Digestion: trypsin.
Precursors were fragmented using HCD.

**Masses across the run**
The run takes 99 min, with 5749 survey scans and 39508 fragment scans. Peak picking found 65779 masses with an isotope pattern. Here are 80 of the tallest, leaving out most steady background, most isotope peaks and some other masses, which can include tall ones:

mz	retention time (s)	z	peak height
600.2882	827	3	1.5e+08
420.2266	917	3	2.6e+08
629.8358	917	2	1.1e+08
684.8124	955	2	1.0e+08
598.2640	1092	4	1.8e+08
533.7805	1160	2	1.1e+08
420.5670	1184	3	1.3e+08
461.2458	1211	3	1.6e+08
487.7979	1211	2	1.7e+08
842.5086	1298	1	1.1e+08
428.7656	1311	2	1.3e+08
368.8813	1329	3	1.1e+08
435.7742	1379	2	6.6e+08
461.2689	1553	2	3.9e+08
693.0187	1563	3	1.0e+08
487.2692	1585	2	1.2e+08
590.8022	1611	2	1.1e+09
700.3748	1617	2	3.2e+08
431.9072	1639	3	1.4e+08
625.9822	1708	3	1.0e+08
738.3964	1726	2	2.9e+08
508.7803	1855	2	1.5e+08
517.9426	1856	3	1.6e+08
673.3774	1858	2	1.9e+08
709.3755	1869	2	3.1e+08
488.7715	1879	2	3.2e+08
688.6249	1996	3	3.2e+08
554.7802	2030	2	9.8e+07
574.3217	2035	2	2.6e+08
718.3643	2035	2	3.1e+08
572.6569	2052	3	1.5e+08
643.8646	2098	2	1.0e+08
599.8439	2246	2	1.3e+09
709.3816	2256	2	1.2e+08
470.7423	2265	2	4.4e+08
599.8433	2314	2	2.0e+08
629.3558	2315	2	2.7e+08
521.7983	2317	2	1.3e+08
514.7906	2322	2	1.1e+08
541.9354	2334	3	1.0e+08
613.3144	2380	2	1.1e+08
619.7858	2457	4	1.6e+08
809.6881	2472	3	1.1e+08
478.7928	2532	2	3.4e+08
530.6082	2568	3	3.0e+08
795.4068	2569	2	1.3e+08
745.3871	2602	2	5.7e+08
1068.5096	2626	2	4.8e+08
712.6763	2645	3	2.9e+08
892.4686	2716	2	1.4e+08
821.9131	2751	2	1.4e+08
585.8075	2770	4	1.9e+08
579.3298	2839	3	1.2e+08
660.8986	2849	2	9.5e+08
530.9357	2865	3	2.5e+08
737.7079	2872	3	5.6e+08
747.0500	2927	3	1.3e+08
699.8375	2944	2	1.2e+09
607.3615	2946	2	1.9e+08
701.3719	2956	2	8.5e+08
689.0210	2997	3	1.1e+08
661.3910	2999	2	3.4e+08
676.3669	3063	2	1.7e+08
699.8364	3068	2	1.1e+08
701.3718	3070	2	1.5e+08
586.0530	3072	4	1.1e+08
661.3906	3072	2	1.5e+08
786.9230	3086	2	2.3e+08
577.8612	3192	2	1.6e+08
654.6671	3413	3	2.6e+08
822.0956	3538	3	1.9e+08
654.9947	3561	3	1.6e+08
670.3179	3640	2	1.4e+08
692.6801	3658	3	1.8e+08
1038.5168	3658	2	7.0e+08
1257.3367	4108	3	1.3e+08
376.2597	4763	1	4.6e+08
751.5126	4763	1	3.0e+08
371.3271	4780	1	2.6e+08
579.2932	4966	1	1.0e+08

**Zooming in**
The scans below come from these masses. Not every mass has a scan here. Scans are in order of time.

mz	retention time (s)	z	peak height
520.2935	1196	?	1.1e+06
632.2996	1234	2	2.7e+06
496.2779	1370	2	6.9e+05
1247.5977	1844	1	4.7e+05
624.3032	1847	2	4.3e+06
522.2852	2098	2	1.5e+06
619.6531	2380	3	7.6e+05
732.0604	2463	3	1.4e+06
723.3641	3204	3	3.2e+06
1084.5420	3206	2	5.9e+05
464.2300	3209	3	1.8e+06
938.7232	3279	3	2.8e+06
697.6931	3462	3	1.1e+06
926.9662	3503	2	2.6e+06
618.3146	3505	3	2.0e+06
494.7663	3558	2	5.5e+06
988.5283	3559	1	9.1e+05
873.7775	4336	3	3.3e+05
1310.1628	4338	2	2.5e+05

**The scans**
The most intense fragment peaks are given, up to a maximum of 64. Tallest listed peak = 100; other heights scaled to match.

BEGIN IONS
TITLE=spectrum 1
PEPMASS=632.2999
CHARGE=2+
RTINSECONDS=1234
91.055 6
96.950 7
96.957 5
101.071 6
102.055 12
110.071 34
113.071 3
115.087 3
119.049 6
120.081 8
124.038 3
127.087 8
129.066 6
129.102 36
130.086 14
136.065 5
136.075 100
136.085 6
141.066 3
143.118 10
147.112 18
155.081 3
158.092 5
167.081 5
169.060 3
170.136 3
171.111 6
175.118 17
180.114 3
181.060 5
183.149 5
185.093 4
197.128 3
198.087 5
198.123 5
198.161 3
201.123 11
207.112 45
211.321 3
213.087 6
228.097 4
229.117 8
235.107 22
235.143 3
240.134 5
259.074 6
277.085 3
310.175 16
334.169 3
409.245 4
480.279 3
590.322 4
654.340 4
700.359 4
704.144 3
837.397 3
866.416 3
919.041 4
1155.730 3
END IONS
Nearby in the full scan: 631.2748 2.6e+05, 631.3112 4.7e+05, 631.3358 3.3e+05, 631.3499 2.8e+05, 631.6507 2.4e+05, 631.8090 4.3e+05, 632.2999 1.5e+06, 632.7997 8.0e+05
Annotated peaks: immonium Y (136.075), a2 (207.112), y1-H2O (129.102), b2 (235.107), y1 (147.112), y2 (310.175), y1-NH3 (130.086), immonium E (102.055), int. VE-CO (201.123), int. AV-CO (143.118), int. VE (229.117), int. EM[Oxidation]-H2O (259.074), int. AV (171.111), y6 (654.340), y3 (409.245), y4 (480.279), int. EM[Oxidation] (277.085)
First choice: YAVEM[Oxidation]SSAVYK
ID confidence: firm
Close rivals: none in contention

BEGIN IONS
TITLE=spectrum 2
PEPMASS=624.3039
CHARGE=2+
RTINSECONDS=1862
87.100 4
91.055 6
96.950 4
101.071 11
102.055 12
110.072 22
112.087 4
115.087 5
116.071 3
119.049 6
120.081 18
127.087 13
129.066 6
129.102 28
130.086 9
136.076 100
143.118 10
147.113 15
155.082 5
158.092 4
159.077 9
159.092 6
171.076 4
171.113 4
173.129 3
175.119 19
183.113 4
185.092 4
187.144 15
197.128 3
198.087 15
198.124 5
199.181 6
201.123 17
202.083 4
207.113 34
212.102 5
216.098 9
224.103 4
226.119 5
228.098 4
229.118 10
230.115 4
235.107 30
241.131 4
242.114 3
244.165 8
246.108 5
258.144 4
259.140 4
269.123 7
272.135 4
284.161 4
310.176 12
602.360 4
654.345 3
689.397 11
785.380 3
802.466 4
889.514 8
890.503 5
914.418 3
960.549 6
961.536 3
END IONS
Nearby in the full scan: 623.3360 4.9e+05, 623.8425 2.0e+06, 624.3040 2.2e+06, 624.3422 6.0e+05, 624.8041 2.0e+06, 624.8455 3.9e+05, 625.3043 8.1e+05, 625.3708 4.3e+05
Relative to scan 1, the neutral mass is about 15.99 Da lighter. Shared peaks include scan 1's b2, y1, y2 and y6.
Annotated peaks: immonium Y (136.076), a2 (207.113), b2 (235.107), y1-H2O (129.102), y1 (147.113), y2 (310.176), immonium E (102.055), y1-NH3 (130.086), int. SSA (246.108), y5^2 (284.161), int. SSA-H2O (228.098), int. SAV (258.144), y7 (785.380), y8 (914.418), y6 (654.345)
First choice: YAVEMSSAVYK
ID confidence: firm
Close rivals: none in contention
Looks chimeric with: AGSAASLSTLVNR/2 at m/z 623.84, with b2 (129.066), y1 (175.119), b3 (216.098), y5 (602.360), y6 (689.397), y8 (889.514), y9 (960.549)

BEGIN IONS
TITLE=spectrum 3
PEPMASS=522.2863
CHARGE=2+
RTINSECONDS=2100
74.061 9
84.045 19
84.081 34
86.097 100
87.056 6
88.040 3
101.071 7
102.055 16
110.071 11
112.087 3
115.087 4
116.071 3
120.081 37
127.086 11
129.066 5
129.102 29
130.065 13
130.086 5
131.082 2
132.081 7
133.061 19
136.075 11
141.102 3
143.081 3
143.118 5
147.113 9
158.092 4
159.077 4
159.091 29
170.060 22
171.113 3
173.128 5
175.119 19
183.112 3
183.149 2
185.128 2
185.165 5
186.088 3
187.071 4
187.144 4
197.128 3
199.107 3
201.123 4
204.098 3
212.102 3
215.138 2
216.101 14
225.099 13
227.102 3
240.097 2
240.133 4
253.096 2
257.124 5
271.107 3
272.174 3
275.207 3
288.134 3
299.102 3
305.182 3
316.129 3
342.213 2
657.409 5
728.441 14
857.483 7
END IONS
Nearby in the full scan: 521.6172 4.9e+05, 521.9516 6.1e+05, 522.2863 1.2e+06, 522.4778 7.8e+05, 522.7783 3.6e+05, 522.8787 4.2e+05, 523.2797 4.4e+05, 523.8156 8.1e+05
Annotated peaks: immonium L/I (86.097), immonium W (159.091), immonium E-H2O (84.045), y1 (175.119), immonium E (102.055), y7 (728.441), immonium Q (101.071), y8 (857.483), int. AGQ (257.124), y6 (657.409), y1-NH3 (158.092), b2 (316.129), immonium R-NH3 (112.087), a2 (288.134), y3-NH3 (342.213)
First choice: WEAGQILAR
ID confidence: firm
Close rivals: none in contention

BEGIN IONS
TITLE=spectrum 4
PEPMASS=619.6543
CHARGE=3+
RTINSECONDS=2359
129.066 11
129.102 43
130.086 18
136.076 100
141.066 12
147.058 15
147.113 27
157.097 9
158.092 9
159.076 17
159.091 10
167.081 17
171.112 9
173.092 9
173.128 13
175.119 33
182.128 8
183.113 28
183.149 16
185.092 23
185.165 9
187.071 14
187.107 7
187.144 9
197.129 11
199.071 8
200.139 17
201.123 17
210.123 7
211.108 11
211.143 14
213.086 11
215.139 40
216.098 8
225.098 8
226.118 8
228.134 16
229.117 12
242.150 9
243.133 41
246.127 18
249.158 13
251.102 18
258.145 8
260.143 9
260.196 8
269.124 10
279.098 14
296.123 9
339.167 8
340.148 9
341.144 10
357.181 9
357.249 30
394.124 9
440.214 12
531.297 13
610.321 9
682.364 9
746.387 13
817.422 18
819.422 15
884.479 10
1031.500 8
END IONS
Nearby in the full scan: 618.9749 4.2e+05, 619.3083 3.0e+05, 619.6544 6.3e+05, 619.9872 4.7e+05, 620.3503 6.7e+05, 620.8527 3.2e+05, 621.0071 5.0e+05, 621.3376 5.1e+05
Annotated peaks: y1-H2O (129.102), y3 (357.249), y1 (147.113), y1-NH3 (130.086), y7 (817.422), a2 (200.139), b2 (228.134), y4 (531.297), y6 (746.387), b2-NH3 (211.108), b6-H2O (610.321), b3-NH3 (340.148), b3-H2O (339.167), y2 (260.196), int. VAS (258.145), b2-H2O (210.123)
First choice: QVELSAPSEVASQC[Propionamide]PLK
ID confidence: good
Close rivals: none in contention

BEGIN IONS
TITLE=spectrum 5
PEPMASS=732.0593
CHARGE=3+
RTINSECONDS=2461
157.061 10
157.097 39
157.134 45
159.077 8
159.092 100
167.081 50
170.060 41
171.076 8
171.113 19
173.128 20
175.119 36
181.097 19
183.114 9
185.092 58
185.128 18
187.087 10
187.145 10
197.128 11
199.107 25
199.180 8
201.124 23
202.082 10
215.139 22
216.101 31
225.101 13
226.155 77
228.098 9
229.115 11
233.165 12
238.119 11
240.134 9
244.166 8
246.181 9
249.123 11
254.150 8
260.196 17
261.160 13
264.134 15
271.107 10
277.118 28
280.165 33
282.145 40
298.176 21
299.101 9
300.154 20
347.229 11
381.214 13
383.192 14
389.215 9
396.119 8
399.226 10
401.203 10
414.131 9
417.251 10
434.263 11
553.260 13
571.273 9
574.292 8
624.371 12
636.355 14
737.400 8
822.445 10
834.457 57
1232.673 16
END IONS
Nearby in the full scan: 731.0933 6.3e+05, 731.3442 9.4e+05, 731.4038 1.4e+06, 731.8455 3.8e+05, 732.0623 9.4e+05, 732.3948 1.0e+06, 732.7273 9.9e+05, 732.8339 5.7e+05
Annotated peaks: b2 (185.092), y8 (834.457), b2-H2O (167.081), int. PTT-H2O (282.145), a2 (157.097), b3-H2O (280.165), b3 (298.176), int. PTT (300.154), y12 (1232.673), y6 (636.355), int. PKPTTV (624.371), y4 (434.263), y3 (347.229), int. PTTV (399.226), int. PTTT (401.203), y2 (246.181), int. YPK (389.215), b5 (574.292), y7 (737.400)
First choice: PSLFEYPKPTTVPTTTSTVK
ID confidence: firm
Close rivals: none in contention

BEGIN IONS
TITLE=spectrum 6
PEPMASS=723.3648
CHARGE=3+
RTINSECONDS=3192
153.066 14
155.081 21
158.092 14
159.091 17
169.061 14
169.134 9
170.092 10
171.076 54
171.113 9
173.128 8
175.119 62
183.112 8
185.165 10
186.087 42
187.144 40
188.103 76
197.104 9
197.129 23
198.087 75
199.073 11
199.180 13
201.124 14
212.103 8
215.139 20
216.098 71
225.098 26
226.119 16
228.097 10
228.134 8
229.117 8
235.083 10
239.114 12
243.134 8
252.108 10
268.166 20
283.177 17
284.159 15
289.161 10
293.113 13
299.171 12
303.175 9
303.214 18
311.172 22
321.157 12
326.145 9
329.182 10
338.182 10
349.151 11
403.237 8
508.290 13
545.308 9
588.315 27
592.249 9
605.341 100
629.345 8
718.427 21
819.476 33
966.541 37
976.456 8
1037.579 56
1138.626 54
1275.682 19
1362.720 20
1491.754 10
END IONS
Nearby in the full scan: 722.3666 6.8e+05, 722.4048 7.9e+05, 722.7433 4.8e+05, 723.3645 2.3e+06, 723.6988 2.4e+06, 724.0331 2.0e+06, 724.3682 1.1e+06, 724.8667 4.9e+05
Annotated peaks: y5 (605.341), a2 (188.103), b2-H2O (198.087), b2 (216.098), y1 (175.119), y9 (1037.579), y10 (1138.626), int. GQ (186.087), int. TI-CO (187.144), y8 (966.541), y7 (819.476), y5-NH3 (588.315), int. SH (225.098), int. TI-H2O (197.129), b3-H2O (311.172), y6 (718.427), int. PG (155.081), int. LPG (268.166), y12 (1362.720), int. TI (215.139), y11 (1275.682), y1-NH3 (158.092), int. YE (293.113), y4 (508.290), int. HT (239.114), y2-NH3 (321.157), int. IGQ (299.171), b2-NH3 (199.073), int. GQY (349.151), y13 (1491.754), b3 (329.182), y2 (338.182), int. IG (171.113), y5^2 (303.175), int. SHT (326.145), int. SH-CO (197.104), y11-H2O^2 (629.345)
First choice: NTIGQYESHTAFTLPGLYR
ID confidence: firm
Close rivals: none in contention

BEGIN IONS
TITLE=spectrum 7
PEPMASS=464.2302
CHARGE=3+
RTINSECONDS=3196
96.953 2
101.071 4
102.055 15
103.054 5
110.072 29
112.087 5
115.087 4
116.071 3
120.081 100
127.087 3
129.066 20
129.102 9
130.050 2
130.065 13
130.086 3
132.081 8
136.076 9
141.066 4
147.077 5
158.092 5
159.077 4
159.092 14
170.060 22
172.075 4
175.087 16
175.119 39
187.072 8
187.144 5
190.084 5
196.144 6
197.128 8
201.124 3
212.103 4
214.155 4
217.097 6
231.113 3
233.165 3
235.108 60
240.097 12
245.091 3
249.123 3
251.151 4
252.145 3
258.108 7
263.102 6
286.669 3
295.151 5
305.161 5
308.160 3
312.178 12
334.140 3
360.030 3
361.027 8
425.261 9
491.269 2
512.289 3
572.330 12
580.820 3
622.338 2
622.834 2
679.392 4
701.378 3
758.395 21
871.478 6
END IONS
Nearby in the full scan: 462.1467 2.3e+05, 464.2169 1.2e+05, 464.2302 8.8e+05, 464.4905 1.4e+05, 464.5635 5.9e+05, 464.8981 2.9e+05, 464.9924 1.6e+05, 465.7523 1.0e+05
Annotated peaks: immonium F (120.081), a2 (235.108), y1 (175.119), immonium H (110.072), y6 (758.395), immonium E (102.055), int. EQ-H2O (240.097), y4 (572.330), y2 (312.178), y3 (425.261), int. GE (187.072), int. EQ (258.108), y7 (871.478), b2 (263.102), immonium R-NH3 (112.087), y1-NH3 (158.092), y2-NH3 (295.151), immonium Q (101.071), int. GE-CO (159.077), int. LH (251.151), int. GEF (334.140), b2-H2O (245.091), y5 (701.378), y4^2 (286.669), y8-H2O^2 (491.269)
First choice: DFEQIGEFLHR
ID confidence: firm
Close rivals: none in contention

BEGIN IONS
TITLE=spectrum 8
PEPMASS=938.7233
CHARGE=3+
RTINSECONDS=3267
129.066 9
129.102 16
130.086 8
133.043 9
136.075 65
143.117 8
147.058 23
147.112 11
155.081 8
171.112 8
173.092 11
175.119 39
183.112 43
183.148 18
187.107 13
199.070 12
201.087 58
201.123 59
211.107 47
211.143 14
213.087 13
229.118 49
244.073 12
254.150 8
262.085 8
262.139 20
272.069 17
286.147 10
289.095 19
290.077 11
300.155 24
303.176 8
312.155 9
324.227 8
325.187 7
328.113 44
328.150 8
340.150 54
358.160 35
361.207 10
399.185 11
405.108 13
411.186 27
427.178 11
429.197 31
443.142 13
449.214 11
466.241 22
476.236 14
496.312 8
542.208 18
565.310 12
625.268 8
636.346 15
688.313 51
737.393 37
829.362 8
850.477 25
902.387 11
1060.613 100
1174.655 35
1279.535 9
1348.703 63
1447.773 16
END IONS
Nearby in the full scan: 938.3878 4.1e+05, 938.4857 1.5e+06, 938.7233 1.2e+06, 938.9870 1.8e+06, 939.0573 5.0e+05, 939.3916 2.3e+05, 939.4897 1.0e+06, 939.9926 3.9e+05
Annotated peaks: immonium Y (136.075), y6 (688.313), y2 (262.139), y1-H2O (129.102), y4 (476.236), y1 (147.112), y3 (361.207), immonium C(cam) (133.043), b12 (1279.535), y1-NH3 (130.086)
First choice: EGYTGFHAGPFDVEC[Carbamidomethyl]EDVDPDDVDK picked at isotope +1
ID confidence: good
Close rivals: none in contention

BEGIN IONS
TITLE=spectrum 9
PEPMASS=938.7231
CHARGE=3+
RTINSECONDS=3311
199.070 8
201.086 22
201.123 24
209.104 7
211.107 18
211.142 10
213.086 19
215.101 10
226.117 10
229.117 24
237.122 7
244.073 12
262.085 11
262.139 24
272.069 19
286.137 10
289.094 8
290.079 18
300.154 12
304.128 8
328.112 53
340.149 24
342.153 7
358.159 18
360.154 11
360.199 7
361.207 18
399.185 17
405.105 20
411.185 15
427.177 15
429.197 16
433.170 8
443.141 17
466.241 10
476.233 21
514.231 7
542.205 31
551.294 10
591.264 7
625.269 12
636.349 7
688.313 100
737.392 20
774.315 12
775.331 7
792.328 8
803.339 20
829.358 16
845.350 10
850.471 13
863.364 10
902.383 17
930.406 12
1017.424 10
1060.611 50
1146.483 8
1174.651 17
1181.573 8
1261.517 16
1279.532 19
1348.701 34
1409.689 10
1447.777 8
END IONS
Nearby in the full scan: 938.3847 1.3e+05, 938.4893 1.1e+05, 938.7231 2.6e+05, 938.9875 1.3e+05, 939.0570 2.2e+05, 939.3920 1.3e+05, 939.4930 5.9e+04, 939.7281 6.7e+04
Annotated peaks: y6 (688.313), int. DPD (328.112), int. PDDVD (542.205), y2 (262.139), y4 (476.233), y7 (803.339), int. C[Carbamidomethyl]ED (405.105), b12 (1279.532), y3 (361.207), b9-H2O (902.383), int. DPDD (443.141), b12-H2O (1261.517), b7-H2O (774.315), int. PFD (360.154), int. AGP (226.117), b8-H2O (845.350), b8 (863.364), b4-H2O (433.170), b7 (792.328), y10 (1146.483), y5 (591.264), int. GFH (342.153)
First choice: EGYTGFHAGPFDVEC[Carbamidomethyl]EDVDPDDVDK picked at isotope +1
ID confidence: good
Close rivals: none in contention

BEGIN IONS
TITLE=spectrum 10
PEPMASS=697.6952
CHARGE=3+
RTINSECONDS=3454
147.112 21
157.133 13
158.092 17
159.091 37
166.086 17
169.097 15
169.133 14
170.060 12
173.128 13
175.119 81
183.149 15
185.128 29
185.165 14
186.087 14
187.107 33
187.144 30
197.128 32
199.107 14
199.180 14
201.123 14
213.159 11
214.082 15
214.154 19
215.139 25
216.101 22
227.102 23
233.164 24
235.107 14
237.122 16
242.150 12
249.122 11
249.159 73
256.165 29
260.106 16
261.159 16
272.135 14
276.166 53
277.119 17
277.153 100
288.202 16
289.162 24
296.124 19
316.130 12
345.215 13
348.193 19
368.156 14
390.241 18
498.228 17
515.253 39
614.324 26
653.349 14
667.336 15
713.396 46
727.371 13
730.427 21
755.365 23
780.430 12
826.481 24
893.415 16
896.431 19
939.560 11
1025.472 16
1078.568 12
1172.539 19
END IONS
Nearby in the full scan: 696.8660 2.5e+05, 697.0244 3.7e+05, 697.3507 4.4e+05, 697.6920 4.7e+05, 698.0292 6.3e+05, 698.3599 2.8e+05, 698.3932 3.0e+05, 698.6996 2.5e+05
Annotated peaks: y1 (175.119), y6 (713.396), y4 (515.253), y5 (614.324), y2 (289.162), y7 (826.481), y6-H2O^2 (348.193), y4-NH3 (498.228), y1-NH3 (158.092), b7 (893.415), y2-NH3 (272.135), y8 (939.560)
First choice: KINDYC[Carbamidomethyl]VMQLIVVPENR
ID confidence: tentative
Close rivals: KLNDYC[Carbamidomethyl]VMQLIVVPENR (tentative)
The I/L forms fit the peaks equally well.

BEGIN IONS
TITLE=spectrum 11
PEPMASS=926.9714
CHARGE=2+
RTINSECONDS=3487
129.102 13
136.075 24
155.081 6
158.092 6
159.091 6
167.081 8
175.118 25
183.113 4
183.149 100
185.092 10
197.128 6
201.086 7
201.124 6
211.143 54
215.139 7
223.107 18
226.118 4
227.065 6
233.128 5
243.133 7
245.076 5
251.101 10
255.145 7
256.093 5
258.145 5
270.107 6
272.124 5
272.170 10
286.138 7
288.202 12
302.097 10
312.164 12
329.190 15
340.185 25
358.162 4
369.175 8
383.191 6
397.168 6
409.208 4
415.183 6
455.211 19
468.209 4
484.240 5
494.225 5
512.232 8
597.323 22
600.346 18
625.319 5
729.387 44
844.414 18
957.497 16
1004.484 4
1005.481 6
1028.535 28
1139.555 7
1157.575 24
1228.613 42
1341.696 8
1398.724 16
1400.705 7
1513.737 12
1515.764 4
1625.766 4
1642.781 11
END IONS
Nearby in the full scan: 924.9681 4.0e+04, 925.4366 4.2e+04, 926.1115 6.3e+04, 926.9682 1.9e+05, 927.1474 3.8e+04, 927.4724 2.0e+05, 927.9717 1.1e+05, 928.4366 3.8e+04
Annotated peaks: a2 (183.149), b2 (211.143), y7 (729.387), y12 (1228.613), y10 (1028.535), b3 (340.185), y1 (175.118), y11 (1157.575), a6 (597.323), b4 (455.211), y6 (600.346), y8 (844.414), y14 (1398.724), y9 (957.497), y3 (329.190), y3-NH3 (312.164), y15 (1513.737), y16 (1642.781), y2 (272.170), int. EDG (302.097), b5 (512.232), y13 (1341.696), int. TI (215.139), int. AE (201.086), int. LE (243.133), y2-NH3 (255.145), y11-H2O (1139.555), int. DGL (286.138), y1-NH3 (158.092), int. GP (155.081), int. ED-H2O (227.065), int. TI-H2O (197.128), int. LEDG (415.183), b5-H2O (494.225), b6 (625.319), a5 (484.240), int. AEA (272.124), int. ED (245.076), y16-NH3 (1625.766), int. LED (358.162)
First choice: PLEDGLAEAIDEGTIGPR
ID confidence: firm
Close rivals: none in contention

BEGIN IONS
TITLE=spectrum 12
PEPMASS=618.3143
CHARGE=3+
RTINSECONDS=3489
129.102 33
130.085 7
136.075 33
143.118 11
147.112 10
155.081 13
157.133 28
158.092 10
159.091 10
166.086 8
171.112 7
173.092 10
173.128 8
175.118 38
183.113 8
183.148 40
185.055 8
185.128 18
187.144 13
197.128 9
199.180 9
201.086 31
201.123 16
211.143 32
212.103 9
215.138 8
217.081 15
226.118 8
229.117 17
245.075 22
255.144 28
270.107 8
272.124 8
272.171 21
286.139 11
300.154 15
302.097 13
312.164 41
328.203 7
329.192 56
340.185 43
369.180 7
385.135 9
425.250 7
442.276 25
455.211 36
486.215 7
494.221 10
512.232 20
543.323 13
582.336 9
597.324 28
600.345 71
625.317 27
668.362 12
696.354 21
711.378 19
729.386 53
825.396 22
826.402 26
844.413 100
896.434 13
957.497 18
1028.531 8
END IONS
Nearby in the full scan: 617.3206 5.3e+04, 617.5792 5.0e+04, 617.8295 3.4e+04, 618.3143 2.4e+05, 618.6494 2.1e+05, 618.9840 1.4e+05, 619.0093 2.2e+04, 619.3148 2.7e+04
Same neutral mass as scan 11, in a different charge state and at about the same time. The peaks in common include scan 11's y1, y2, y3, y6, y7, y8, y9 and y10.
Annotated peaks: y8 (844.413), y6 (600.345), y3 (329.192), y7 (729.386), b3 (340.185), y3-NH3 (312.164), a2 (183.148), y1 (175.118), b4 (455.211), b2 (211.143), int. AE (201.086), y2-NH3 (255.144), int. LA-CO (157.133), a6 (597.324), b6 (625.317), y8-H2O (826.402), y4 (442.276), int. ED (245.075), b8 (825.396), b7 (696.354), y2 (272.171), b5 (512.232), y7-H2O (711.378), y9 (957.497), int. LA (185.128), int. ID (229.117), int. ID-CO (201.123), int. ED-CO (217.081), int. AID (300.154), int. GP (155.081), y5 (543.323), b9 (896.434), int. EDG (302.097), int. TI-CO (187.144), a7 (668.362), int. GL-CO (143.118), int. DGL (286.139), int. AE-CO (173.092), y1-NH3 (158.092), b5-H2O (494.221), y6-H2O (582.336), int. TI-H2O (197.128), int. TI (215.138), int. AEA (272.124), y10 (1028.531), y4-NH3 (425.250), int. GL (171.112)
First choice: PLEDGLAEAIDEGTIGPR
ID confidence: firm
Close rivals: none in contention

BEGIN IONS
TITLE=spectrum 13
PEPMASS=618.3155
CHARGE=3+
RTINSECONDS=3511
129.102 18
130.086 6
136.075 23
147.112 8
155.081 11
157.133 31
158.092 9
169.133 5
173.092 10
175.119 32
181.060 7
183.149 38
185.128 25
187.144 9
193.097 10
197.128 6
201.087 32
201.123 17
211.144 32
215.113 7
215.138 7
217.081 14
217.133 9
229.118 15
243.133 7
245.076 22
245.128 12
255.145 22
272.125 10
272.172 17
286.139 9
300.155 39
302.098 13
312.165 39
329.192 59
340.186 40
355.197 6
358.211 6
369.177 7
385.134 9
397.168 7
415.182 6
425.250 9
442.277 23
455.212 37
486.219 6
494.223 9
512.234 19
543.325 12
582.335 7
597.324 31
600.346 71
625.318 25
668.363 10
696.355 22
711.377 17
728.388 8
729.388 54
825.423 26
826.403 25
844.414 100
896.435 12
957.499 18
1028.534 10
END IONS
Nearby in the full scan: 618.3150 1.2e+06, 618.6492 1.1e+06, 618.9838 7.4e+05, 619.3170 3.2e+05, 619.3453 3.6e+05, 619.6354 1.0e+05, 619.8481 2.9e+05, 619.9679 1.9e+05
The same neutral mass as scan 11, at another charge and at about the same time. Shared peaks include that scan's y1, y2, y3, y6, y7, y8, y9 and y10.
Annotated peaks: y8 (844.414), y6 (600.346), y3 (329.192), y7 (729.388), b3 (340.186), int. AID (300.155), y3-NH3 (312.165), a2 (183.149), b4 (455.212), y1 (175.119), b2 (211.144), int. AE (201.087), a6 (597.324), int. LA-CO (157.133), b6 (625.318), int. LA (185.128), y8-H2O (826.403), y4 (442.277), y2-NH3 (255.145), b7 (696.355), int. ED (245.076), b5 (512.234), y9 (957.499), y2 (272.172), y7-H2O (711.377), int. ID-CO (201.123), int. ID (229.118), int. ED-CO (217.081), int. EDG (302.098), y5 (543.325), b9 (896.435), int. GP (155.081), a7 (668.363), int. AE-CO (173.092), int. AEA (272.125), y10 (1028.534), int. DGL (286.139), y1-NH3 (158.092), int. TI-CO (187.144), y4-NH3 (425.250), b5-H2O (494.223), int. LE (243.133), int. TI (215.138), y6-H2O (582.335), int. LEDG (415.182), int. TI-H2O (197.128)
First choice: PLEDGLAEAIDEGTIGPR
ID confidence: firm
Close rivals: none in contention

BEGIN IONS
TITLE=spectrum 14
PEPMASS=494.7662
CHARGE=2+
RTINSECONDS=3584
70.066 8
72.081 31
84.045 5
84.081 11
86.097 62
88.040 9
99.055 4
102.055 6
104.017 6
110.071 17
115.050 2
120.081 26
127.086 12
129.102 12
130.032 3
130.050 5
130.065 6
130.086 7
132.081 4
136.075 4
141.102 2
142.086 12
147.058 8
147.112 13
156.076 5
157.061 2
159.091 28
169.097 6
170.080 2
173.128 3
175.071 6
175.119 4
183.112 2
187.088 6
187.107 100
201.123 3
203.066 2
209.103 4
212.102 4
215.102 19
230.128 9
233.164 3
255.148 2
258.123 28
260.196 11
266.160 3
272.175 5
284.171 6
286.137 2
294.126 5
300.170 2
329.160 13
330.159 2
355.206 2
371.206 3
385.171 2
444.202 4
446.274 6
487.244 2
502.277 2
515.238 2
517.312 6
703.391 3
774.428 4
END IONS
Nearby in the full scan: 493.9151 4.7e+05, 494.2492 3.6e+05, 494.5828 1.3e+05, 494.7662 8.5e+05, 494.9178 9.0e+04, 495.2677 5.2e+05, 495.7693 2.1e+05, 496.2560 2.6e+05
Annotated peaks: a2 (187.107), immonium L/I (86.097), immonium V (72.081), int. AW (258.123), immonium W (159.091), b2 (215.102), int. AWA (329.160), y1 (147.112), y1-H2O (129.102), y2 (260.196), immonium K-NH3 (84.081), int. AW-CO (230.128), a1 (88.040), y1-NH3 (130.086), y4 (517.312), y3 (446.274), int. WL-CO (272.175), y6 (774.428), int. WAW (444.202), int. AWL (371.206), y5 (703.391), int. AWAW (515.238), int. WL (300.170), b3 (286.137)
First choice: DVAWAWLK
ID confidence: firm
Close rivals: none in contention

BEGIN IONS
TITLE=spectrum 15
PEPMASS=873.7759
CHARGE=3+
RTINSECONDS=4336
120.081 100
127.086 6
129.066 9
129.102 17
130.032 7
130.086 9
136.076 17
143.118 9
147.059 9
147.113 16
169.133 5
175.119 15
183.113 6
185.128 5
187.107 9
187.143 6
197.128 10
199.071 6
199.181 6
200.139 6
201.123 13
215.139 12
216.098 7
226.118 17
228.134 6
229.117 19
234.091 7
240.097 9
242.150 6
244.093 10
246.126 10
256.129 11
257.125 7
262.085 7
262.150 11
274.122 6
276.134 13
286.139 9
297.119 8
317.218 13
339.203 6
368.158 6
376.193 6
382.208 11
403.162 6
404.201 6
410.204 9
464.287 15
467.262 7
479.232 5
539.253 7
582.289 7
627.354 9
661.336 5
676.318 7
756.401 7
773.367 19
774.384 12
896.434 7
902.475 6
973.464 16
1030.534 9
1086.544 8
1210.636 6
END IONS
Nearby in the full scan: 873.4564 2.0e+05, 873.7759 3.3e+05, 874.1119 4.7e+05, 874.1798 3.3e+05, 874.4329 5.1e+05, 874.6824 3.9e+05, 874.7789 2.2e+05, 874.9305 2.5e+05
Annotated peaks: immonium F (120.081), immonium Y (136.076), y1-H2O (129.102), y1 (147.113), y4 (464.287), y3 (317.218), int. GAF (276.134), b4-NH3 (410.204), b2-NH3 (240.097), y1-NH3 (130.086), y9 (1030.534), y5 (627.354), int. IGD (286.139), b3-NH3 (297.119), b7-H2O (756.401), b2 (257.125), int. YFG (368.158), y7 (902.475), b6 (661.336)
First choice: QQGISFLIGDVESSQGAFQYFGLK
ID confidence: good
Close rivals: none in contention

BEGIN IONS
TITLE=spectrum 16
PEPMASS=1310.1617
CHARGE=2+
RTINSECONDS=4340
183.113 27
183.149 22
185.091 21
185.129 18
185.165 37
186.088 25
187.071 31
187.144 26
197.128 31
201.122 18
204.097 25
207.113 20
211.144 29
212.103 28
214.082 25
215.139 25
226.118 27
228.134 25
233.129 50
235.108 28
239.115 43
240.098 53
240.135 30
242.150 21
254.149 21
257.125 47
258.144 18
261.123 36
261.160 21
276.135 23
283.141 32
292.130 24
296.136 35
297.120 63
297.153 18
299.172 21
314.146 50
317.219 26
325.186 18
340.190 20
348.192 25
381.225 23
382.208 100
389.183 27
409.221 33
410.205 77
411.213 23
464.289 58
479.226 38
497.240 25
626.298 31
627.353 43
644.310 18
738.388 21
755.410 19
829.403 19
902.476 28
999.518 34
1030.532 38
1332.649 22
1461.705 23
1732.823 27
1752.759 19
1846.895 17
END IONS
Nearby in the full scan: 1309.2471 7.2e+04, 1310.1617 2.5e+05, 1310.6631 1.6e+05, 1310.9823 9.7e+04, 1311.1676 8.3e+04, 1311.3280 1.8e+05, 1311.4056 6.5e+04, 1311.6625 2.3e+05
The same neutral mass as scan 15, in a different charge state and at about the same time. The peaks in common include scan 15's b2, y3, y4, y5, y7 and y9.
Annotated peaks: b4-NH3 (410.205), b3-NH3 (297.120), y4 (464.289), b2-NH3 (240.098), b3 (314.146), b2 (257.125), y5 (627.353), b2-H2O (239.115), y9 (1030.532), b3-H2O (296.136), b4-H2O (409.221), int. GIS-H2O (240.135), int. SF (235.108), y7 (902.476), int. IS-H2O (183.113), y16 (1732.823), y3 (317.219), b5-NH3 (497.240), int. QG (186.088), int. ISF (348.192), int. QY (292.130), b14 (1461.705), int. FQ (276.135), y12 (1332.649), y6-NH3 (738.388), int. QGI (299.172), int. FL (261.160), int. SF-CO (207.113), y15-H2O^2 (829.403), y6 (755.410), int. IS (201.122), int. GIS (258.144), b6-NH3 (644.310), b18-H2O (1846.895)
First choice: QQGISFLIGDVESSQGAFQYFGLK
ID confidence: good
Close rivals: none in contention

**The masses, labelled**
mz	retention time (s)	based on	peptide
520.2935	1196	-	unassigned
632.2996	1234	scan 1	YAVEM[Oxidation]SSAVYK
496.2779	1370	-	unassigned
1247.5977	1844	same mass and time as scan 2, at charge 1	YAVEMSSAVYK
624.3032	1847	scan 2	YAVEMSSAVYK
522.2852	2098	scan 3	WEAGQILAR
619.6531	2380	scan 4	QVELSAPSEVASQC[Propionamide]PLK
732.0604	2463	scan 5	PSLFEYPKPTTVPTTTSTVK
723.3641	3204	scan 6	NTIGQYESHTAFTLPGLYR
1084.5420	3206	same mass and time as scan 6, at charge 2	NTIGQYESHTAFTLPGLYR
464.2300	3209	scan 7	DFEQIGEFLHR
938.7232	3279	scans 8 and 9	EGYTGFHAGPFDVEC[Carbamidomethyl]EDVDPDDVDK picked at isotope +1
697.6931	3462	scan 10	KINDYC[Carbamidomethyl]VMQLIVVPENR (I or L uncertain)
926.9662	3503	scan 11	PLEDGLAEAIDEGTIGPR
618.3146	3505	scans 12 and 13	PLEDGLAEAIDEGTIGPR
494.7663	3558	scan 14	DVAWAWLK
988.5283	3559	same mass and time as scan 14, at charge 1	DVAWAWLK
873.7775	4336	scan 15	QQGISFLIGDVESSQGAFQYFGLK
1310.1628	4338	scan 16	QQGISFLIGDVESSQGAFQYFGLK